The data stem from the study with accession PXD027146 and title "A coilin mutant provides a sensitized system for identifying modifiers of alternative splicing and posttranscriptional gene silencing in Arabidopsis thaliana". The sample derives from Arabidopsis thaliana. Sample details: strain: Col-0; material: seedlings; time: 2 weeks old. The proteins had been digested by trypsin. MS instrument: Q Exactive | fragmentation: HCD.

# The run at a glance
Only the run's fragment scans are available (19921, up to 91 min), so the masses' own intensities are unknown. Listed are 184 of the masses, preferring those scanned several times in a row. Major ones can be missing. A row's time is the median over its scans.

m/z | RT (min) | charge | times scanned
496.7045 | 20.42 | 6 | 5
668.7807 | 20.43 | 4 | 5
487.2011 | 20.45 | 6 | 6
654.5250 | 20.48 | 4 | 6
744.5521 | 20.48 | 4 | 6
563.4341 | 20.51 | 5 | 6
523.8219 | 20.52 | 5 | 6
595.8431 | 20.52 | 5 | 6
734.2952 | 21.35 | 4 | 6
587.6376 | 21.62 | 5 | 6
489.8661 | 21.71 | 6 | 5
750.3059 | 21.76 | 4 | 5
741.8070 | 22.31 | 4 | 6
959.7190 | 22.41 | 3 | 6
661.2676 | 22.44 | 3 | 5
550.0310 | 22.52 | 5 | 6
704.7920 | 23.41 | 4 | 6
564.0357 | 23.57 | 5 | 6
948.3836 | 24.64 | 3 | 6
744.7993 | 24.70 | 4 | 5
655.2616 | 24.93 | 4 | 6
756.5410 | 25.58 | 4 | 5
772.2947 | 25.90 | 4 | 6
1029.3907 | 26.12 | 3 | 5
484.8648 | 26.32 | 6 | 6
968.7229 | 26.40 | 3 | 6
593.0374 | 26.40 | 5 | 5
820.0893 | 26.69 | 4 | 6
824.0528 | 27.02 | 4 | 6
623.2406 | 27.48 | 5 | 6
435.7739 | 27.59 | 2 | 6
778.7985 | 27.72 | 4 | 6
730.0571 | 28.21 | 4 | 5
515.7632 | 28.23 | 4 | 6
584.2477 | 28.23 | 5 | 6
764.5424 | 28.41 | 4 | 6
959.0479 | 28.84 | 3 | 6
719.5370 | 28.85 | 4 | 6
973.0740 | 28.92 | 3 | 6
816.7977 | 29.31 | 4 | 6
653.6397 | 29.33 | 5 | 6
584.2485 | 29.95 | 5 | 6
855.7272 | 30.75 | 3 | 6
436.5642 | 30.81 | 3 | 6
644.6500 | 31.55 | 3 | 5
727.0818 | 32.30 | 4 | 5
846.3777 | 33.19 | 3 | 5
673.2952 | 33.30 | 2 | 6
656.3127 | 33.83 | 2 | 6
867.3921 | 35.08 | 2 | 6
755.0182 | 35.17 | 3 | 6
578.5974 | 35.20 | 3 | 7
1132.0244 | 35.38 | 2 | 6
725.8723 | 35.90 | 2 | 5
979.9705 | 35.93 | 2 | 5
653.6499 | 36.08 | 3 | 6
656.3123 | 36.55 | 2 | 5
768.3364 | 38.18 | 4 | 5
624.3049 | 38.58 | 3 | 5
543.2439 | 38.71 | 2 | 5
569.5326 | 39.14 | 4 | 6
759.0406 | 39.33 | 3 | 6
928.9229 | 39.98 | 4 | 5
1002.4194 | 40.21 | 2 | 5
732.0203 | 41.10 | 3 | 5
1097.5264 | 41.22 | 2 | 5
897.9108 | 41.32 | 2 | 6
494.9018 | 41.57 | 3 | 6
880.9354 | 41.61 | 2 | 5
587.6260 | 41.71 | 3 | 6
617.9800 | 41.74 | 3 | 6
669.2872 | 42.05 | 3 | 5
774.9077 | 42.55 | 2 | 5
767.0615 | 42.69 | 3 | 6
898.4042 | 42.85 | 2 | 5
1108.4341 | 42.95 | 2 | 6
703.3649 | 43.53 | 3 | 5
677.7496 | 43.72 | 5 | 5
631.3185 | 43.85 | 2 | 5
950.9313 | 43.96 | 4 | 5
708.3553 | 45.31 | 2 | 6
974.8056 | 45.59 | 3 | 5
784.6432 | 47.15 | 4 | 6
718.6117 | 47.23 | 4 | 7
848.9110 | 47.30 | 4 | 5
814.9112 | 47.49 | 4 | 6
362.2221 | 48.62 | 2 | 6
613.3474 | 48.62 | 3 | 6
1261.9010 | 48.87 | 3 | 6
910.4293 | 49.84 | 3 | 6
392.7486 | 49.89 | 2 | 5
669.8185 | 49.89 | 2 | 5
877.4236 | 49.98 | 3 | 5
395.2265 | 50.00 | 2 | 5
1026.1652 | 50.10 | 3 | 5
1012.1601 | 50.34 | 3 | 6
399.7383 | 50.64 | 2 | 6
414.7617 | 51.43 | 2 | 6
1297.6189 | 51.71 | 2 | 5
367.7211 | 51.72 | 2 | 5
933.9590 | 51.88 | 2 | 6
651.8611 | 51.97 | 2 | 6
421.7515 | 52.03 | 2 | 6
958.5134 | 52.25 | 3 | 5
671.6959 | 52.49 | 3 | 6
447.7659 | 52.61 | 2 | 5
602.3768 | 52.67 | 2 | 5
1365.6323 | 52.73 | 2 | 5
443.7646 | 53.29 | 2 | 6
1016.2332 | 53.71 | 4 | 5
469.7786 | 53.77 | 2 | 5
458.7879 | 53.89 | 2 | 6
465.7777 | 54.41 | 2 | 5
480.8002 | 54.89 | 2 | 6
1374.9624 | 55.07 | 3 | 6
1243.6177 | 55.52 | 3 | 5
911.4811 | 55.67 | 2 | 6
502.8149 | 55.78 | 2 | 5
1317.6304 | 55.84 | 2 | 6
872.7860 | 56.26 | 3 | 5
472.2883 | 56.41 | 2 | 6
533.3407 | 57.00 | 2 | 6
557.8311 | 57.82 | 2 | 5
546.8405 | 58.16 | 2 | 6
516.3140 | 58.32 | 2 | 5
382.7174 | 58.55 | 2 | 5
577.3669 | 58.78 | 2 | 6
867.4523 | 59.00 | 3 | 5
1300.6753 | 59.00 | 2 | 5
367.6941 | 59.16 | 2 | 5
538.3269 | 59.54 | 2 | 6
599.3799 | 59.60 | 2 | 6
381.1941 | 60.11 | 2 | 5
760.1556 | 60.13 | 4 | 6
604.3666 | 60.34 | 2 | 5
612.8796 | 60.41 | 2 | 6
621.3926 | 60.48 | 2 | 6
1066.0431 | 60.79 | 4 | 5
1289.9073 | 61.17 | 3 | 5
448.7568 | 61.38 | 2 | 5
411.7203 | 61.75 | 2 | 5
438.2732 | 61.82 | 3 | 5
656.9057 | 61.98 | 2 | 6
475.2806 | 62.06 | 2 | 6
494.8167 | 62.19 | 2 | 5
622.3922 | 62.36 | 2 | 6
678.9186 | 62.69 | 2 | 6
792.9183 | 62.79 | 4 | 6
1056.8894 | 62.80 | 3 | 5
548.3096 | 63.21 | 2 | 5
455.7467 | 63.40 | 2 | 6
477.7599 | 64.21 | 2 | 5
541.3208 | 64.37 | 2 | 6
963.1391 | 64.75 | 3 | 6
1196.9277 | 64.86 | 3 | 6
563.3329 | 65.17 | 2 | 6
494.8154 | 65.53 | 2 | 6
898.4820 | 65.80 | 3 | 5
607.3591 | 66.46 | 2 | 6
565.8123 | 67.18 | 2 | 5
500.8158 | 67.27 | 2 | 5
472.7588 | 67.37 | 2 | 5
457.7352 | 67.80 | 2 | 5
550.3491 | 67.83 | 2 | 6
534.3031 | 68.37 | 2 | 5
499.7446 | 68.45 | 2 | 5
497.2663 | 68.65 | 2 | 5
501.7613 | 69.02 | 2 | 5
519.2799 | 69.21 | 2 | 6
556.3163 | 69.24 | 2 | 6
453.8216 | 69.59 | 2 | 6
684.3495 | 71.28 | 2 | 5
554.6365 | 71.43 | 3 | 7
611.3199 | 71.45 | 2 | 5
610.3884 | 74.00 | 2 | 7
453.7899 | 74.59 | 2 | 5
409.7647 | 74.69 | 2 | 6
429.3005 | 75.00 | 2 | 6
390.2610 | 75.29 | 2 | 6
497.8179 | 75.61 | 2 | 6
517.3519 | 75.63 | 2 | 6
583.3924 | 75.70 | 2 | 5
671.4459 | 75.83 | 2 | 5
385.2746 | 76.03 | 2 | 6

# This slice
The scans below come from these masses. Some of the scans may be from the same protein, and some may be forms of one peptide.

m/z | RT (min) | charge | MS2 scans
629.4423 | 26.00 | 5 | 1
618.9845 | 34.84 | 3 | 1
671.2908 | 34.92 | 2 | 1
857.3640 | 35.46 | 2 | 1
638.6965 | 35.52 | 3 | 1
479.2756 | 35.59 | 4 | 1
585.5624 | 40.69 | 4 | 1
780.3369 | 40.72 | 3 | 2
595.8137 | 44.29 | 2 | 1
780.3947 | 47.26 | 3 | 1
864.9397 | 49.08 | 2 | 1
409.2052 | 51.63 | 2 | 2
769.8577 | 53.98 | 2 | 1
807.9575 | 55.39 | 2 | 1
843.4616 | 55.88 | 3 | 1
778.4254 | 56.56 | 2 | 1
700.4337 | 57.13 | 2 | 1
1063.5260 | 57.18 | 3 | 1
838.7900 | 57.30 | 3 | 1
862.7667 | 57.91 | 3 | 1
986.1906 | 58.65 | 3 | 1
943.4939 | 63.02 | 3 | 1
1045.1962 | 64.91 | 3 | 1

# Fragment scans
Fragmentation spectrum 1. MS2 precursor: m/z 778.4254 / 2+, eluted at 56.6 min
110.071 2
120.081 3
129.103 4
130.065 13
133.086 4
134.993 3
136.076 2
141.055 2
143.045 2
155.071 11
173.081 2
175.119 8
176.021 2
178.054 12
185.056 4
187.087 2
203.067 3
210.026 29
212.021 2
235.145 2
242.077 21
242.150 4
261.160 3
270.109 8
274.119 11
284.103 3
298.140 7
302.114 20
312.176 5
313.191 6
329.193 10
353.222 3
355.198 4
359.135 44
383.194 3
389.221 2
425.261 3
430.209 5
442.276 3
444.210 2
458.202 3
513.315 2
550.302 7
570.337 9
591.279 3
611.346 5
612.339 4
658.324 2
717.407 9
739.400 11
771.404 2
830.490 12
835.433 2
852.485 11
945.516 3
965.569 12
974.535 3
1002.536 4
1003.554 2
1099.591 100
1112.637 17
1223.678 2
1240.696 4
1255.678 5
Possible peptides:
1. DSLQFLIQWLHR (very strong, 99%)
Source protein: Serine carboxypeptidase-like 25 (SCPL25, Q8L9Y0)
Peaks accounted for:
1112.637 → y8
965.569 → y7
739.400 → y5
852.485 → y6
175.119 → y1
298.140 → b3-18
312.176 → y2
611.346 → y4
1240.696 → y9
185.056 → b2-18
612.339 → y9-17(2+)
591.279 → b5
203.067 → b2
425.261 → y3
120.081 → F immonium
444.210 → b4
1223.678 → y9-17
110.071 → H immonium
389.221 → internal LQF
Looks chimeric with: DWGVPGDLFGALPGR (2+, m/z 778.90): b2 302.114, y3 329.193, b3 359.135, y4 442.276, b4 458.202, y5 513.315, y6 570.337, y7 717.407, y8 830.490, y9 945.516, y10 1002.536, y11 1099.591, y13 1255.678

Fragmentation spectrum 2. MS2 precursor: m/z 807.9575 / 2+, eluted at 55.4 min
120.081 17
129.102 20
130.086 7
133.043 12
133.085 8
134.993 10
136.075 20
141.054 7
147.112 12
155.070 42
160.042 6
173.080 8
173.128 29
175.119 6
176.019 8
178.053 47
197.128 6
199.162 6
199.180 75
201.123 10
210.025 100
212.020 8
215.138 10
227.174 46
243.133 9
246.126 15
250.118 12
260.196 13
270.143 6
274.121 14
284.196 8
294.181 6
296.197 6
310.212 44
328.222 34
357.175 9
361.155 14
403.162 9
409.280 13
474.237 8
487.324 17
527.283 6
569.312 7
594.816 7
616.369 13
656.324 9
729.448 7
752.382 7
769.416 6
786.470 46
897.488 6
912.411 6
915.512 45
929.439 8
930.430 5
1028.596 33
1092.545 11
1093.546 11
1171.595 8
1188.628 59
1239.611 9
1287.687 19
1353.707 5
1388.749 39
Possible peptides:
1. IITVC[Carbamidomethyl]LEGLENILK (very strong, 99%)
Source protein: Importin subunit alpha-2 (IMPA2, F4JL11) (or a close relative)
Peaks accounted for:
199.180 → a2
1188.628 → y10
227.174 → b2
786.470 → y7
915.512 → y8
310.212 → b3-18
1388.749 → y12
328.222 → b3
1028.596 → y9
173.128 → internal TV-28
129.102 → y1-18
1287.687 → y11
487.324 → y4
246.126 → internal C[Carbamidomethyl]L-28
361.155 → internal TVC[Carbamidomethyl]
274.121 → internal C[Carbamidomethyl]L
409.280 → b4-18
260.196 → y2
616.369 → y5
147.112 → y1
133.043 → C(cam) immonium
201.123 → internal TV
215.138 → internal IT
357.175 → internal LEN
403.162 → internal C[Carbamidomethyl]LE
243.133 → internal LE
1171.595 → y10-17
474.237 → internal ITVC[Carbamidomethyl]
729.448 → y6
594.816 → y10(2+)
569.312 → b5-18
130.086 → y1-17
197.128 → internal IT-18

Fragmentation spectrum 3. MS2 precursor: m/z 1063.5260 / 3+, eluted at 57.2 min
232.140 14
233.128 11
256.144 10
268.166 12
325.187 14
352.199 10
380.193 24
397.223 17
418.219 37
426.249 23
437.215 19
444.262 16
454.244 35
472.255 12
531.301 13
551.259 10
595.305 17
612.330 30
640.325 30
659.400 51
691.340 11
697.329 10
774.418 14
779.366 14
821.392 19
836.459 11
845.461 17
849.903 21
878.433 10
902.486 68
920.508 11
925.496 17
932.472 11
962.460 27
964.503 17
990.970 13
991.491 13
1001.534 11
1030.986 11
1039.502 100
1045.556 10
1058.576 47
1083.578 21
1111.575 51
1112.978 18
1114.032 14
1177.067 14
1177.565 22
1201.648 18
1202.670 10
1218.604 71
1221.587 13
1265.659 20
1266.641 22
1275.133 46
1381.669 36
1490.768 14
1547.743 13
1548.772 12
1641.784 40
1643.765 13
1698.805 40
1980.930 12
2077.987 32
Possible peptides:
1. WPLGWPVGAFPGPQGPYYC[Carbamidomethyl]GVGADKIWGR (very strong, 99%)
Source protein: Glutamine synthetase, chloroplastic/mitochondrial (GLN2, Q43127)
Peaks accounted for:
1039.502 → y19(2+)
1218.604 → y11
902.486 → y8
659.400 → y5
1111.575 → b10
1058.576 → y10
1275.133 → y24(2+)
1641.784 → y14
1698.805 → y15
418.219 → y3
1381.669 → y12
454.244 → b4
2077.987 → y19
640.325 → b5
612.330 → a5
962.460 → y17(2+)
380.193 → internal PGPQ
426.249 → a4
1177.565 → y22(2+) iso1
849.903 → y15(2+)
1083.578 → a10
1265.659 → b12
821.392 → y14(2+)
437.215 → internal PGPQG
397.223 → b3
964.503 → b9
845.461 → y7
774.418 → y6
325.187 → internal PVGA
232.140 → y2
1490.768 → b14
1177.067 → y22(2+)
990.970 → y18(2+)
531.301 → y4
268.166 → internal PLG
472.255 → internal PVGAF
1980.930 → y18
836.459 → b7
691.340 → y12(2+)
1030.986 → y19-17(2+)
256.144 → a2

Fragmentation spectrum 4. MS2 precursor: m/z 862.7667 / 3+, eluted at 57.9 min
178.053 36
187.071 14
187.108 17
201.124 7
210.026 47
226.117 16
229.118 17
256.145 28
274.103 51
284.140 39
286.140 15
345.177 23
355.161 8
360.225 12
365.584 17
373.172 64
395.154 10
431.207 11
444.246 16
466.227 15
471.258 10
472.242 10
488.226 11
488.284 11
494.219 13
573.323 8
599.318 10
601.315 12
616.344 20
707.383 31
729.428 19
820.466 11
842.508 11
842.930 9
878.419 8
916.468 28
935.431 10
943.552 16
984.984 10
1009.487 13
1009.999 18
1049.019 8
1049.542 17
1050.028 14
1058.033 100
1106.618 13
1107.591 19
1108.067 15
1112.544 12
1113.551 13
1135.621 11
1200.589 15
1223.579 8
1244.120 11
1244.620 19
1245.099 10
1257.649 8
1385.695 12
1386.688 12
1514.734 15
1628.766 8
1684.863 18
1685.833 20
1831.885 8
Possible peptides:
1. VSGEVPWFGIEQEYTLLQQNVK + a sodium ion in place of a proton (+21.982 Da) (site open) (strong, 90%)
Source protein: Glutamine synthetase, chloroplastic/mitochondrial (GLN2, Q43127)
Peaks accounted for:
1058.033 → y17(2+)
373.172 → b4
274.103 → internal SGE
284.140 → internal PW
916.468 → y15(2+)
256.145 → internal PW-28
345.177 → a4
616.344 → y5
1244.620 → y21(2+) iso1
729.428 → y6
1684.863 → y14
187.108 → b2
229.118 → internal EV
226.117 → b3-18
444.246 → a5
943.552 → y8
1200.589 → y20(2+)
1514.734 → y12
286.140 → internal GEV
187.071 → internal GE
1106.618 → y9
1386.688 → y11 iso1
601.315 → internal PWFGI
1385.695 → y11
360.225 → y3
1244.120 → y21(2+)
842.508 → y7
431.207 → internal PWF
488.284 → y4
472.242 → b5
471.258 → y4-17
599.318 → y5-17
842.930 → y14(2+)
355.161 → b4-18
1257.649 → y10
1049.019 → y17-18(2+)
201.124 → internal EV-28

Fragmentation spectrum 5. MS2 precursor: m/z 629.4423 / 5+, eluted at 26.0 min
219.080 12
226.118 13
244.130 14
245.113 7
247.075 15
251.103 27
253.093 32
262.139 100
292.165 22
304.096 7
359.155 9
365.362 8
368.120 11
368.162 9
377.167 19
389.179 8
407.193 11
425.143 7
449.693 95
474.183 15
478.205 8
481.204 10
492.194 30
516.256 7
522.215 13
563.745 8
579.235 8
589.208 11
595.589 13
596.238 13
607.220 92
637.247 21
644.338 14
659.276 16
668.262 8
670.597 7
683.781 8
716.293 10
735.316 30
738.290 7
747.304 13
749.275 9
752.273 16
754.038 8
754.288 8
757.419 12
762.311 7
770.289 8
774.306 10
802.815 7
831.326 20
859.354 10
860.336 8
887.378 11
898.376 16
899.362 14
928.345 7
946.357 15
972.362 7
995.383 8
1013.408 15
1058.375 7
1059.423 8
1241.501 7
Possible peptides: no peptide assigned

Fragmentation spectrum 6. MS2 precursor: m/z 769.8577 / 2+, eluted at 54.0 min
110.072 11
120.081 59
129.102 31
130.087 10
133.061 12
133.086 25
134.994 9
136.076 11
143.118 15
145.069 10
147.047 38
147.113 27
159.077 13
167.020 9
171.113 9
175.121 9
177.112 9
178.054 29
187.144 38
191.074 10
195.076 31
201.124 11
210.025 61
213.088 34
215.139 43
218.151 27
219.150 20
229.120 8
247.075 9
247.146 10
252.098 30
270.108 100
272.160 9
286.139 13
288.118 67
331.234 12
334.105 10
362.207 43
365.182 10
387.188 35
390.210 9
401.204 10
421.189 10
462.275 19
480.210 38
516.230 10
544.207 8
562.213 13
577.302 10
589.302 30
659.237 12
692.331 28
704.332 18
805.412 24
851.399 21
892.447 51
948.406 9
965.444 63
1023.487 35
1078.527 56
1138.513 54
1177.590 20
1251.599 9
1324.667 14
Possible peptides:
1. [Acetyl]-STGLDMSLDDMIAK (very strong, 99%)
Source protein: THO complex subunit 4A (ALY1, Q8L773)
Peaks accounted for:
270.108 → b3-18
288.118 → b3
1138.513 → y10
892.447 → y8
1023.487 → y9
387.188 → internal TGLD
213.088 → b2-18
129.102 → y1-18
692.331 → y6
218.151 → y2
147.113 → y1
805.412 → y7
462.275 → y4
286.139 → internal GLD
331.234 → y3
201.124 → y2-17
130.087 → y1-17
401.204 → b4
577.302 → y5
334.105 → internal DMS
516.230 → b5
272.160 → internal TGL
1251.599 → y11
Looks chimeric with: TLFVINFDAQNTR (2+, m/z 769.90): y1 175.121, b2 215.139, b3 362.207, y3 390.210, y5 589.302, y6 704.332, y7 851.399, y8 965.444, y9 1078.527, y11 1324.667

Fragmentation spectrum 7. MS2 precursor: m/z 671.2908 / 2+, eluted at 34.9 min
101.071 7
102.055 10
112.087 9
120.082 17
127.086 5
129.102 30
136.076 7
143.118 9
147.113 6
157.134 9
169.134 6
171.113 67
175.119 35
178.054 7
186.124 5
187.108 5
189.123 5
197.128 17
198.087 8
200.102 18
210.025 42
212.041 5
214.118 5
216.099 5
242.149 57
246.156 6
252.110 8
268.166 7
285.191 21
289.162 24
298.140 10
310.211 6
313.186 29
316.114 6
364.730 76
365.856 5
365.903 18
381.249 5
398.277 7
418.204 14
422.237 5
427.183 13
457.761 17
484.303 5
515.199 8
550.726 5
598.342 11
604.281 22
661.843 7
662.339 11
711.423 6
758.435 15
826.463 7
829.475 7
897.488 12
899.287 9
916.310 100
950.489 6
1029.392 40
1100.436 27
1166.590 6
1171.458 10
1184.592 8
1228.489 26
Possible peptides: unknown

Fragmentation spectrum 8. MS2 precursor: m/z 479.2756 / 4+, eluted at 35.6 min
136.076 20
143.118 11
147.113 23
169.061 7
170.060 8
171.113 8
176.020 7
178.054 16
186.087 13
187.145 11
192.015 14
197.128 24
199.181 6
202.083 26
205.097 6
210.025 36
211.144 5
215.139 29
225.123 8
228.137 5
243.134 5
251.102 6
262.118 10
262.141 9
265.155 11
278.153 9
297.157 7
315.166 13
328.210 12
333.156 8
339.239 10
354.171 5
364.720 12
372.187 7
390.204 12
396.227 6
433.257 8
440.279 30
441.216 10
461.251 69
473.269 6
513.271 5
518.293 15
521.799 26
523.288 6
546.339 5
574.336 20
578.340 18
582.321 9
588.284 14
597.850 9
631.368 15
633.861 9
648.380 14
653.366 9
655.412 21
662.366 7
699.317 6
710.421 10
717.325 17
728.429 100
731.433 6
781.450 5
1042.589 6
Possible peptides:
1. KGFGALGQLSNIPLKQDK (very strong, 99%)
Source protein: Alpha-amylase 3, chloroplastic (AMY3, Q94A41)
Peaks accounted for:
728.429 → y6
461.251 → b5
521.799 → y9(2+)
147.113 → y1
574.336 → b6
578.340 → y10(2+)
518.293 → y4
315.166 → internal LSN
390.204 → y3
364.720 → y6(2+)
262.118 → internal GFG
339.239 → internal PLK
710.421 → y6-18
633.861 → y11-17(2+)
582.321 → internal PLKQD
262.141 → y2
333.156 → internal GFGA
433.257 → a5
662.366 → y12-17(2+)
372.187 → y3-18
297.157 → internal LSN-18
396.227 → y15(4+)
1042.589 → y9
546.339 → a6

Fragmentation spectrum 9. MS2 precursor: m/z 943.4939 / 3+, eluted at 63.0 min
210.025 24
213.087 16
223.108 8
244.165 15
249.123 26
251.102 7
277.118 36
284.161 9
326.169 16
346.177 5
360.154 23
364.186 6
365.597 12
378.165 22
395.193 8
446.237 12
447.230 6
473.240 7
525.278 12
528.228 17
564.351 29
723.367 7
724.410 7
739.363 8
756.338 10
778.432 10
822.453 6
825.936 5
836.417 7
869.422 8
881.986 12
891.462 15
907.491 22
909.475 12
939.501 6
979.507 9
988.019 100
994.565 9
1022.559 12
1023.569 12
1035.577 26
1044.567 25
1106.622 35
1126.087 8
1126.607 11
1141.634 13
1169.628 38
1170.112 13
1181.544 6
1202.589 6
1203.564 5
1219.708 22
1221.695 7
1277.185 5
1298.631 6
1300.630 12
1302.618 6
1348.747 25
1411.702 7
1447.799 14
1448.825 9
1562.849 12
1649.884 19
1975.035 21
Possible peptides:
1. FETLSYLPDLSDVELAKEVDYLLR (very strong, 99%)
Source protein: Ribulose bisphosphate carboxylase small subunit 2B, chloroplastic (RBCS-2B, P10797) (or a close relative)
Peaks accounted for:
988.019 → y17(2+)
1169.628 → y20(2+)
277.118 → b2
1106.622 → y9
564.351 → y4
249.123 → a2
1035.577 → y8
1044.567 → y18(2+)
1348.747 → y11
360.154 → b3-18
1219.708 → y10
378.165 → b3
907.491 → y7
1975.035 → y17
1649.884 → y14
528.228 → internal PDLSD
213.087 → internal PD
326.169 → internal LPD
1447.799 → y12
1562.849 → y13
881.986 → y15(2+)
778.432 → y6
979.507 → y17-17(2+)
223.108 → internal SY-28
1126.087 → y19(2+)
836.417 → b7-18
251.102 → internal SY
473.240 → b4-18
724.410 → y12(2+)
364.186 → internal LSY
939.501 → y16(2+)
346.177 → internal LSY-18

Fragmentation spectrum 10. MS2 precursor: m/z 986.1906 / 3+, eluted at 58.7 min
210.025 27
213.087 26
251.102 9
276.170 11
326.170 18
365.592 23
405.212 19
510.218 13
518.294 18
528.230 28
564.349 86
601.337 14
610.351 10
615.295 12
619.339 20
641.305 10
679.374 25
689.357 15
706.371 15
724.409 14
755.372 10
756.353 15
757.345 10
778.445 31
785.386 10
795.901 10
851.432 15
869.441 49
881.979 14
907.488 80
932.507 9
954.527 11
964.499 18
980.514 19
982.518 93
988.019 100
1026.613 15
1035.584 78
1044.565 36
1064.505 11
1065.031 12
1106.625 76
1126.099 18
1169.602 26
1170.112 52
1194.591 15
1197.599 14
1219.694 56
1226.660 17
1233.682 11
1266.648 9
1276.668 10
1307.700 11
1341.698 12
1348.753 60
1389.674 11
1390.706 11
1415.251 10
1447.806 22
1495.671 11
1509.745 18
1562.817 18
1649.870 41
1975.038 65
Relative to scan 9, this peptide measures about 128.09 Da heavier. The peaks in common include that scan's y13, y14, y15(2+), y17, y17(2+), y18(2+), y19(2+) and y20(2+). Moved by the same mass: that scan's b2 to 405.212 (b3 here).
Possible peptides:
1. KFETLSYLPDLSDVELAKEVDYLLR (very strong, 99%)
Source protein: Ribulose bisphosphate carboxylase small subunit 2B, chloroplastic (RBCS-2B, P10797) (or a close relative)
Peaks accounted for:
988.019 → y17(2+)
982.518 → b8
564.349 → y4
907.488 → y7
1035.584 → y8
1106.625 → y9
1975.038 → y17
1348.753 → y11
1219.694 → y10
1170.112 → y20(2+) iso1
869.441 → b7
1649.870 → y14
1044.565 → y18(2+)
778.445 → y6
528.230 → internal PDLSD
1169.602 → y20(2+)
213.087 → internal PD
679.374 → y5
1447.806 → y12
619.339 → b5
980.514 → parent-17(3+)
405.212 → b3
1126.099 → y19(2+)
1509.745 → b13
1562.817 → y13
964.499 → b8-18
518.294 → y8(2+)
326.170 → internal LPD
1194.591 → b10
689.357 → b6-17
706.371 → b6
851.432 → b7-18
724.409 → y12(2+)
601.337 → b5-18
881.979 → y15(2+)
276.170 → b2
1307.700 → b11
954.527 → a8
795.901 → b14-18(2+)
1276.668 → y22(2+)
610.351 → y10(2+)
755.372 → b13(2+)
251.102 → internal SY

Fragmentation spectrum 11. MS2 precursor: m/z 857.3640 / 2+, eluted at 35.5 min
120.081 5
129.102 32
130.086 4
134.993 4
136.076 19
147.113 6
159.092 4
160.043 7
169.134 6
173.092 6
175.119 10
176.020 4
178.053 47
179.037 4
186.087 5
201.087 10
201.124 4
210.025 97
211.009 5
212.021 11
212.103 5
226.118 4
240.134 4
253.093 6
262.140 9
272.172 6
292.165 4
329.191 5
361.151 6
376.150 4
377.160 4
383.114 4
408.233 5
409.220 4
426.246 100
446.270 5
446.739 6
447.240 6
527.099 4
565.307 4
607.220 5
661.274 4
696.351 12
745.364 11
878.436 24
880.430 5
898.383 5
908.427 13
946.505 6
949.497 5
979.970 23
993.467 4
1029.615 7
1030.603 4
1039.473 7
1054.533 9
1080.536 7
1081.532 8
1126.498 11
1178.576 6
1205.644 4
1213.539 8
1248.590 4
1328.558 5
Possible peptides:
1. AEANDSSMYGFDPPGR (very strong, 99%)
Source protein: Serine/threonine protein phosphatase 2A 57 kDa regulatory subunit B' alpha isoform (B'ALPHA, O04375)
Peaks accounted for:
426.246 → y4
136.076 → Y immonium
908.427 → y8
1126.498 → y10
745.364 → y7
201.087 → b2
175.119 → y1
1213.539 → y11
1039.473 → y9
173.092 → a2
1328.558 → y12
120.081 → F immonium
329.191 → y3
408.233 → y4-18
409.220 → y4-17

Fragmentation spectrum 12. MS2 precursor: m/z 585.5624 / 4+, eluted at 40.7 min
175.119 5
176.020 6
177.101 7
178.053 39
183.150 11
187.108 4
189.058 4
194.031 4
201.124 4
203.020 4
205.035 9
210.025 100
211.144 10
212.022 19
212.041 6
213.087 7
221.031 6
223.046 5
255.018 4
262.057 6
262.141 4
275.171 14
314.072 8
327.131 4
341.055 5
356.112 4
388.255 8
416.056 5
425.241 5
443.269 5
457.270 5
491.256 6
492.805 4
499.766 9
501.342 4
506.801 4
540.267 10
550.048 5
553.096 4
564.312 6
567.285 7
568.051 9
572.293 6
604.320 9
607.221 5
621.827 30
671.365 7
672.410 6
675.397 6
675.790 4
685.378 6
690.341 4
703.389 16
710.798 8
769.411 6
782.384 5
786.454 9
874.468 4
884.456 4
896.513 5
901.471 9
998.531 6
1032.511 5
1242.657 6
Possible peptides:
1. GRDFKVPLVDDVPDNGNLIGAK (very strong, 99%)
Source protein: Alpha-amylase 3, chloroplastic (AMY3, Q94A41)
Peaks accounted for:
621.827 → b11(2+)
703.389 → b6
275.171 → y3
540.267 → internal PLVDD
901.471 → y9
604.320 → b5
786.454 → y8
499.766 → y10(2+)
388.255 → y4
671.365 → b12(2+)
672.410 → y7
769.411 → y8-17
998.531 → y10
491.256 → y10-17(2+)
564.312 → b10(2+)
675.397 → a6
685.378 → b6-18
1242.657 → b11
425.241 → internal PLVD
896.513 → b8-17
457.270 → b8(2+)
201.124 → y2-17
501.342 → y5
884.456 → y9-17
327.131 → internal PDN
506.801 → b9(2+)

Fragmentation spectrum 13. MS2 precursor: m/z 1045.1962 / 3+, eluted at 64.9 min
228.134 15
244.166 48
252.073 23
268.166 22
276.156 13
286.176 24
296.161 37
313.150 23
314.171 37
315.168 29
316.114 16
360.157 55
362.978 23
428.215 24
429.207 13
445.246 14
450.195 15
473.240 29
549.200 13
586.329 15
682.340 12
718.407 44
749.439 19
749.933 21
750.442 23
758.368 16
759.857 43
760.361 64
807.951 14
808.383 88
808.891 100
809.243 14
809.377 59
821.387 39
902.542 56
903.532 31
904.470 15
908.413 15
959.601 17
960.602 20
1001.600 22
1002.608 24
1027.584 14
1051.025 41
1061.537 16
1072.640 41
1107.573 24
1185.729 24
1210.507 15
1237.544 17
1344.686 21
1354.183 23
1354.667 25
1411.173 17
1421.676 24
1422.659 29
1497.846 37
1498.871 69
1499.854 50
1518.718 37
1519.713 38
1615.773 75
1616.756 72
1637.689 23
Possible peptides:
1. ADELASLGFTVLWLPPPTESVSPEGYMPK with an M+2 precursor (strong, 90%)
Source protein: Alpha-amylase 3, chloroplastic (AMY3, Q94A41)
Peaks accounted for:
808.891 → y15(2+) iso1
808.383 → y15(2+)
1615.773 → y15
760.361 → y14(2+) iso1
244.166 → y2
759.857 → y14(2+)
821.387 → y7
1519.713 → y14 iso1
296.161 → internal PPT
314.171 → internal ELA
1518.718 → y14
1421.676 → y13
316.114 → b3
908.413 → y8
682.340 → b7-18

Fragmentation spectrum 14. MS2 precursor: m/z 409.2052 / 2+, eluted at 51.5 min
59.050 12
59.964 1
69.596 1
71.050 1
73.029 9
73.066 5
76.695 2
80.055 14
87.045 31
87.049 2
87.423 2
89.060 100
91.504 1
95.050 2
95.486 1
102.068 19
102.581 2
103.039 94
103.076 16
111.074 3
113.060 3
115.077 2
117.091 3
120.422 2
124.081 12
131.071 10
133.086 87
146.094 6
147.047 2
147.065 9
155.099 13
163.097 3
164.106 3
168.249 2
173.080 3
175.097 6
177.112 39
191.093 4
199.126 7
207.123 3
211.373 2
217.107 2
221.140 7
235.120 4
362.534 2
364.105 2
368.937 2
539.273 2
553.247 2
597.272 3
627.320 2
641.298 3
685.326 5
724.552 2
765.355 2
Possible peptides: no reliable match

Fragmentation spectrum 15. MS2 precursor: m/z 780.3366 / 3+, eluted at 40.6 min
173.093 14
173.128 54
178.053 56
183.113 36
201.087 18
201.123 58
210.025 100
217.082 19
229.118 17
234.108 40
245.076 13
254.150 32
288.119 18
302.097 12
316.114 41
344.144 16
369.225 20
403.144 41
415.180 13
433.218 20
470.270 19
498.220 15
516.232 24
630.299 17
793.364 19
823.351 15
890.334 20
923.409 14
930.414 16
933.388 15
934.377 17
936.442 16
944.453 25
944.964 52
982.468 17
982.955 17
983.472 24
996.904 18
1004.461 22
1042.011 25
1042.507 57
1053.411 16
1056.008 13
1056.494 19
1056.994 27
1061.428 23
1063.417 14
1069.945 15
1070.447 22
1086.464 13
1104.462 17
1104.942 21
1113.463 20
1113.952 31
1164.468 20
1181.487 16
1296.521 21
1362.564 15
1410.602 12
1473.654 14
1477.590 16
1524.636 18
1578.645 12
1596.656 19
Possible peptides:
1. ISAEDLDADLDKYHSGDMETN (very strong, 99%)
Source protein: THO complex subunit 4A (ALY1, Q8L773)
Peaks accounted for:
201.123 → b2
173.128 → a2
403.144 → internal SAED
316.114 → internal AED
234.108 → y2
183.113 → b2-18
254.150 → b3-18
516.232 → b5
1061.428 → y19-17(2+)
1070.447 → y19(2+) iso1
1104.942 → y20-17(2+)
1296.521 → y11
890.334 → y8
1164.468 → y10-17
1113.463 → y20(2+)
217.082 → y2-17
1524.636 → y13
288.119 → internal SAE
1104.462 → y20-18(2+)
1181.487 → y10
1053.411 → y9
344.144 → internal DLD
930.414 → b9
1069.945 → y19(2+)
498.220 → b5-18
923.409 → b17(2+)
415.180 → internal DLDA
1578.645 → y14-17
302.097 → internal DAD

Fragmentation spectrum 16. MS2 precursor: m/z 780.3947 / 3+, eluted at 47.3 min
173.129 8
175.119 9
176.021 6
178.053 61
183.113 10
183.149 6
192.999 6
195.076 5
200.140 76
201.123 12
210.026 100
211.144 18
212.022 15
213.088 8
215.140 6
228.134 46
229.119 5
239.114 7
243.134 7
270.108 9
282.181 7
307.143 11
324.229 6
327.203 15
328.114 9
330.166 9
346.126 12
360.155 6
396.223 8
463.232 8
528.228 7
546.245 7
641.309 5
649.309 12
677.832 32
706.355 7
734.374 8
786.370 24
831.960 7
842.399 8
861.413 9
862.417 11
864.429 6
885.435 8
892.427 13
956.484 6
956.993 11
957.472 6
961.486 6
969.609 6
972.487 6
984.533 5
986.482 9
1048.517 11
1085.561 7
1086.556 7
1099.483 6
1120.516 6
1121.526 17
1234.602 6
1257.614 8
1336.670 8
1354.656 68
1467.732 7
Possible peptides:
1. NIVSIETDLPGDVTVHWGVC[Carbamidomethyl]K (very strong, 99%)
Source protein: Alpha-amylase 3, chloroplastic (AMY3, Q94A41)
Peaks accounted for:
200.140 → a2
1354.656 → y12
228.134 → b2
677.832 → y12(2+)
786.370 → y6
211.144 → internal LP
327.203 → b3
649.309 → y5
346.126 → internal ETD
201.123 → internal SI
307.143 → y2
183.113 → internal SI-18
986.482 → y8
270.108 → internal PGD
328.114 → internal ETD-18
330.166 → internal SIE
1257.614 → y11
1336.670 → b13-17
396.223 → b4-18
173.129 → internal SI-28
463.232 → y4
734.374 → y13(2+)
842.399 → y15(2+)
885.435 → y7
1086.556 → y9 iso1
1467.732 → y13
1085.561 → y9
243.134 → internal IE
183.149 → internal LP-28
215.140 → internal IE-28
229.119 → internal DL

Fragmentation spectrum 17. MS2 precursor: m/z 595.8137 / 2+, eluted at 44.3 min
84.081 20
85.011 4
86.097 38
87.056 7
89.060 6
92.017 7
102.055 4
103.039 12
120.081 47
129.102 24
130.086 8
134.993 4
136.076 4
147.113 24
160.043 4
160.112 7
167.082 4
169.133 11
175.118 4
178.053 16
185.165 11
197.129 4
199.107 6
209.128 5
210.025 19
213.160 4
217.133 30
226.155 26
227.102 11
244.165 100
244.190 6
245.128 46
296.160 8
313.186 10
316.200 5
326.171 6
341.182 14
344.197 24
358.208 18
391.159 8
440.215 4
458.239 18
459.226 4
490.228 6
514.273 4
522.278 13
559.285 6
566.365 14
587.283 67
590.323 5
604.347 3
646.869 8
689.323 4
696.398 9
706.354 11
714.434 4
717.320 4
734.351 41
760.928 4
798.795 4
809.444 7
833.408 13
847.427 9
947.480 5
Possible peptides:
1. WFIATDVNPK (weak, 50%)
Source protein: F-box domain-containing protein (AXX17_At3g18190, A0A178VL12), if the peptide is right
Peaks accounted for:
244.165 → y2
120.081 → F immonium
734.351 → b6
86.097 → L/I immonium
226.155 → y2-18
147.113 → y1
129.102 → y1-18
84.081 → K-17 immonium
358.208 → y3
341.182 → y3-17
706.354 → a6
130.086 → y1-17
87.056 → N immonium

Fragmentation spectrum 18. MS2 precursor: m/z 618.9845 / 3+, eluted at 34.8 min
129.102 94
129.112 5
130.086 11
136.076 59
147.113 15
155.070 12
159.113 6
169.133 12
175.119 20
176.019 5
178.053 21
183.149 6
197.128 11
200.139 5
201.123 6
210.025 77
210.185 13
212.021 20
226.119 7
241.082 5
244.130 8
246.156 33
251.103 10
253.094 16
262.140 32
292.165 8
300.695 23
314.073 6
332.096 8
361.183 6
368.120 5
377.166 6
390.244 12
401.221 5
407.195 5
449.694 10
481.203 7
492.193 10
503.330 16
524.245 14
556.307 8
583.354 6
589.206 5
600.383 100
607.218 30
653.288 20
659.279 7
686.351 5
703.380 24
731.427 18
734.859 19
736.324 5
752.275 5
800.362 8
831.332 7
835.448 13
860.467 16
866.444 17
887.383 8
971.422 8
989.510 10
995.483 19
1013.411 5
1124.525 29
Possible peptides:
1. KGLQEFYEEMPISKR (very strong, 99%)
Source protein: Alpha-amylase 3, chloroplastic (AMY3, Q94A41)
Peaks accounted for:
600.383 → y5
136.076 → Y immonium
1124.525 → b9
703.380 → b6
300.695 → y5(2+)
175.119 → y1
995.483 → b8
731.427 → y6
866.444 → b7
503.330 → y4
860.467 → y7
390.244 → y3
989.510 → y8
556.307 → b5
583.354 → y5-17
129.112 → R immonium
686.351 → b6-17

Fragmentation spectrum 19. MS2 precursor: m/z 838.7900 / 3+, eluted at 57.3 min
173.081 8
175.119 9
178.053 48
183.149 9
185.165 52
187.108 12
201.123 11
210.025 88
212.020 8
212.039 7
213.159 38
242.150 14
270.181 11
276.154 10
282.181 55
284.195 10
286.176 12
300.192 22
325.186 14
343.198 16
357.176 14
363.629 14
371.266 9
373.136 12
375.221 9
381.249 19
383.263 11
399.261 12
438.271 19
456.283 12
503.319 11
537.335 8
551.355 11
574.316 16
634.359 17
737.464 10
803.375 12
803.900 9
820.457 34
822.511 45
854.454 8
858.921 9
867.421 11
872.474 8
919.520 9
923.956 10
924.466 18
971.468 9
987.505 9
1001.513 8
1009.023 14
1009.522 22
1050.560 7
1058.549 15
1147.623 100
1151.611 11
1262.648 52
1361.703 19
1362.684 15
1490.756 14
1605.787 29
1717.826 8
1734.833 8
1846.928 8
Possible peptides:
1. VLSVVGILQDEVDPMVSVMKVEK (very strong, 99%)
Source protein: 26S proteasome regulatory subunit 4 homolog A (RPT2A, Q9SZD4) (or a close relative)
Peaks accounted for:
1147.623 → y10
282.181 → b3-18
1262.648 → y11
185.165 → a2
213.159 → b2
820.457 → y7
1605.787 → y14
1009.522 → y18(2+) iso1
300.192 → b3
1361.703 → y12
381.249 → b4-18
924.466 → y16(2+) iso1
634.359 → y5
574.316 → y10(2+)
343.198 → internal SVVG
1058.549 → y19(2+)
1490.756 → y13
1009.023 → y18(2+)
357.176 → internal LQD
242.150 → internal LQ
399.261 → b4
286.176 → internal SVV
373.136 → internal QDE
187.108 → internal SV
270.181 → internal VGI
201.123 → internal LS
383.263 → internal VGIL
503.319 → y4
1151.611 → y21(2+)
867.421 → y15(2+)
284.195 → internal GIL
923.956 → y16(2+)
276.154 → y2
858.921 → y15-17(2+)
919.520 → y8
375.221 → y3
371.266 → a4
1846.928 → y16
537.335 → b6-18
1050.560 → y9

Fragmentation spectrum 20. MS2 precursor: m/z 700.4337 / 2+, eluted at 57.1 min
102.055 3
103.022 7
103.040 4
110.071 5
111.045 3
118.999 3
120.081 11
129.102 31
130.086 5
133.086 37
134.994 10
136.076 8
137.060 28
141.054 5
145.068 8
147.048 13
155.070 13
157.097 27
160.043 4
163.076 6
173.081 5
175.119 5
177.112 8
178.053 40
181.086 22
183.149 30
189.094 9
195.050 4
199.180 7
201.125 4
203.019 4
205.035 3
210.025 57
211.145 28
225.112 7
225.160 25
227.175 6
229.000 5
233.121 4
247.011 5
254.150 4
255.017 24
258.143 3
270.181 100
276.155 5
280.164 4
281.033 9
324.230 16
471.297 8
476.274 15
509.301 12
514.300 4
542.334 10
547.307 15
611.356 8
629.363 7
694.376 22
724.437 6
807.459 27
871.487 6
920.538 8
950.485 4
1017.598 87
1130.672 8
Possible peptides:
1. GVILPIIFASLEK (very strong, 99%)
Source protein: Serine/threonine protein phosphatase 2A 57 kDa regulatory subunit B' alpha isoform (B'ALPHA, O04375)
Peaks accounted for:
270.181 → b3
1017.598 → y9
129.102 → a2
183.149 → internal LP-28
211.145 → internal LP
157.097 → b2
807.459 → y7
694.376 → y6
324.230 → internal ILP
476.274 → y4
547.307 → y5
509.301 → y9(2+)
120.081 → F immonium
542.334 → internal PIIFA
920.538 → y8
471.297 → internal PIIF
1130.672 → y10
199.180 → internal IL-28
629.363 → internal PIIFAS
227.175 → internal IL
276.155 → y2
130.086 → y1-17
201.125 → internal SL
102.055 → E immonium
258.143 → y2-18

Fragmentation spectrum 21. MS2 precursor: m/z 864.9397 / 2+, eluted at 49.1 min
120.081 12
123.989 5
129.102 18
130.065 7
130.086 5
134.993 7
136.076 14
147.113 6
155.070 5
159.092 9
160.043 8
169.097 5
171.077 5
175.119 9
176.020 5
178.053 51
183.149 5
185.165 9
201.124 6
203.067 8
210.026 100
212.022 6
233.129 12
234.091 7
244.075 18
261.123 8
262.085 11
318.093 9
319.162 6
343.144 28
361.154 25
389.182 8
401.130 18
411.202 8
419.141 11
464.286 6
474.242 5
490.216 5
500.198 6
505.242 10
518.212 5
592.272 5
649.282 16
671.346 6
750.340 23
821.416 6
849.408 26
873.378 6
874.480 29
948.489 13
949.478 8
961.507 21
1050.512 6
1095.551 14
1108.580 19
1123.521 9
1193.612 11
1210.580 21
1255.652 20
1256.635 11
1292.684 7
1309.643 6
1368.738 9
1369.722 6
Possible peptides: none found

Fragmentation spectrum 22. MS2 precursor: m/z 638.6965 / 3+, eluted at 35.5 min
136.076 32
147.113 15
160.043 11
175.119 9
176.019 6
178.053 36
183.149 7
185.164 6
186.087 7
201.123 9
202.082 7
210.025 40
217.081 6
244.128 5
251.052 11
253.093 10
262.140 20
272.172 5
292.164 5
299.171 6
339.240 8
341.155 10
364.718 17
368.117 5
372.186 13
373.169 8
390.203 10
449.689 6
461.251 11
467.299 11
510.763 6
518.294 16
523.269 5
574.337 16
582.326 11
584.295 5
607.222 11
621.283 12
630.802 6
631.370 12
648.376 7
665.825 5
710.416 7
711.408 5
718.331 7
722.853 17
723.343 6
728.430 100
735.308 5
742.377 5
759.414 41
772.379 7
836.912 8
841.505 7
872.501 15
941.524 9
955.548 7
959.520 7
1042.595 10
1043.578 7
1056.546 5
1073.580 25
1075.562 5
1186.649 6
Same neutral mass as scan 8, in a different charge state and at about the same time. Shared peaks include that scan's b6, y1, y2, y3, y4, y6, y6(2+) and y9.
Possible peptides:
1. KGFGALGQLSNIPLKQDK (very strong, 99%)
Source protein: Alpha-amylase 3, chloroplastic (AMY3, Q94A41)
Peaks accounted for:
728.430 → y6
759.414 → b8
1073.580 → b11
262.140 → y2
364.718 → y6(2+)
518.294 → y4
574.337 → b6
147.113 → y1
872.501 → b9
372.186 → y3-18
631.370 → y5
582.326 → internal PLKQD
461.251 → b5
467.299 → internal PLKQ
1042.595 → y9
390.203 → y3
941.524 → b10-18
201.123 → internal LS
339.240 → internal PLK
373.169 → y3-17
955.548 → y8
710.416 → y6-18
186.087 → internal GQ
841.505 → y7
202.082 → internal SN
959.520 → b10
1186.649 → b12
299.171 → internal LGQ
244.128 → y2-18
711.408 → y6-17
1056.546 → b11-17
742.377 → b8-17

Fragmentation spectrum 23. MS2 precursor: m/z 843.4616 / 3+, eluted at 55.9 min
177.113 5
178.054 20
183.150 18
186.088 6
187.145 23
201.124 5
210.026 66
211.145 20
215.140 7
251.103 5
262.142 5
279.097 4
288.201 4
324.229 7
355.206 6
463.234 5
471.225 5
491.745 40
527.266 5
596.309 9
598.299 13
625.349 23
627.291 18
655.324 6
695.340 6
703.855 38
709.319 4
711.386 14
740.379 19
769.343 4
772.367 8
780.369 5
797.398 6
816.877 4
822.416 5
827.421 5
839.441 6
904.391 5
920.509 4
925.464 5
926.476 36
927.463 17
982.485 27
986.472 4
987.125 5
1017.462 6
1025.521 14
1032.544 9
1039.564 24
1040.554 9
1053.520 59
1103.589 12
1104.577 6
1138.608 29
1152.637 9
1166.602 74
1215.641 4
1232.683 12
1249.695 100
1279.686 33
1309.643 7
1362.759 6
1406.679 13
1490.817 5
Possible peptides:
1. C[Pyro-carbamidomethyl]RDLVLGQGALIPLLSQLNEHAK (moderate, 70%)
Source protein: Importin subunit alpha-2 (IMPA2, F4JL11), if the peptide is right
Peaks accounted for:
1249.695 → y11
1166.602 → b11
1053.520 → b10
491.745 → b9(2+)
926.476 → y8
1279.686 → b12
1138.608 → a11
982.485 → b9
1039.564 → y9
625.349 → y11(2+)
211.145 → internal IP
740.379 → b6
183.150 → internal IP-28
627.291 → b5
711.386 → y6
1025.521 → a10
598.299 → y5
1232.683 → y11-17
1152.637 → y10
324.229 → internal LIP
1362.759 → y12
355.206 → y3
186.088 → internal GQ
797.398 → b7
839.441 → y7
925.464 → b8
463.234 → b8(2+)
527.266 → b10(2+)
822.416 → y7-17
780.369 → b7-17
201.124 → y2-17

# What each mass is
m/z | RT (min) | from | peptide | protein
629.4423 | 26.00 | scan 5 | no label | -
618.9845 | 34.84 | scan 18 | KGLQEFYEEMPISKR | AMY3
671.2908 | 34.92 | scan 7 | no label | -
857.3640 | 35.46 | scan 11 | AEANDSSMYGFDPPGR | B'ALPHA
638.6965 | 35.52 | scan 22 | KGFGALGQLSNIPLKQDK | AMY3
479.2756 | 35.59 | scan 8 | KGFGALGQLSNIPLKQDK | AMY3
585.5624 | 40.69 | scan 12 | GRDFKVPLVDDVPDNGNLIGAK | AMY3
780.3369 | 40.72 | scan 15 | ISAEDLDADLDKYHSGDMETN | ALY1
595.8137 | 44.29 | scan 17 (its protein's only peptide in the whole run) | WFIATDVNPK (uncertain) | F-box domain-containing protein (A0A178VL12), if the peptide is right (rests on one peptide)
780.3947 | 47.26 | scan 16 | NIVSIETDLPGDVTVHWGVC[Carbamidomethyl]K | AMY3
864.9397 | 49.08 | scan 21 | no label | -
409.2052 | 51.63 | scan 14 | no label | -
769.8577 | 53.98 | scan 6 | [Acetyl]-STGLDMSLDDMIAK | ALY1
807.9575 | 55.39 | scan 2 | IITVC[Carbamidomethyl]LEGLENILK | IMPA2 (or a close relative)
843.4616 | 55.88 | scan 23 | C[Pyro-carbamidomethyl]RDLVLGQGALIPLLSQLNEHAK (uncertain) | IMPA2, if the peptide is right
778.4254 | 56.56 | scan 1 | DSLQFLIQWLHR | SCPL25
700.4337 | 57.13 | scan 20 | GVILPIIFASLEK | B'ALPHA
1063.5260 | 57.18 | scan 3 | WPLGWPVGAFPGPQGPYYC[Carbamidomethyl]GVGADKIWGR | GLN2
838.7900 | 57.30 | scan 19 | VLSVVGILQDEVDPMVSVMKVEK | RPT2A (or a close relative)
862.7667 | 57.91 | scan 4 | VSGEVPWFGIEQEYTLLQQNVK + a sodium ion in place of a proton (+21.982 Da) (site open) | GLN2
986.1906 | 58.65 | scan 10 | KFETLSYLPDLSDVELAKEVDYLLR | RBCS-2B (or a close relative)
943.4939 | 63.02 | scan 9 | FETLSYLPDLSDVELAKEVDYLLR | RBCS-2B (or a close relative)
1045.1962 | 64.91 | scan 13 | ADELASLGFTVLWLPPPTESVSPEGYMPK with an M+2 precursor | AMY3

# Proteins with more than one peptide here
- Scans 3 and 4: 2 peptides of Glutamine synthetase, chloroplastic/mitochondrial (GLN2, Q43127). These scans cover residues 177-227 of its 430 residues.
- Scans 6 and 15: 2 peptides of THO complex subunit 4A (ALY1, Q8L773). These scans cover residues 2-15 and 224-244 of its 244 residues.
- Scans 8, 12, 13, 16, 18 and 22: 5 peptides of Alpha-amylase 3, chloroplastic (AMY3, Q94A41). These scans cover residues 206-245, 257-271, 291-311 and 520-548 of its 887 residues.
- Scans 9 and 10: 2 peptides of Ribulose bisphosphate carboxylase small subunit 2B, chloroplastic (RBCS-2B, P10797). These scans cover residues 66-90 of its 181 residues. Each could also come from a close relative.
- Scans 11 and 20: 2 peptides of Serine/threonine protein phosphatase 2A 57 kDa regulatory subunit B' alpha isoform (B'ALPHA, O04375). These scans cover residues 16-31 and 410-422 of its 495 residues.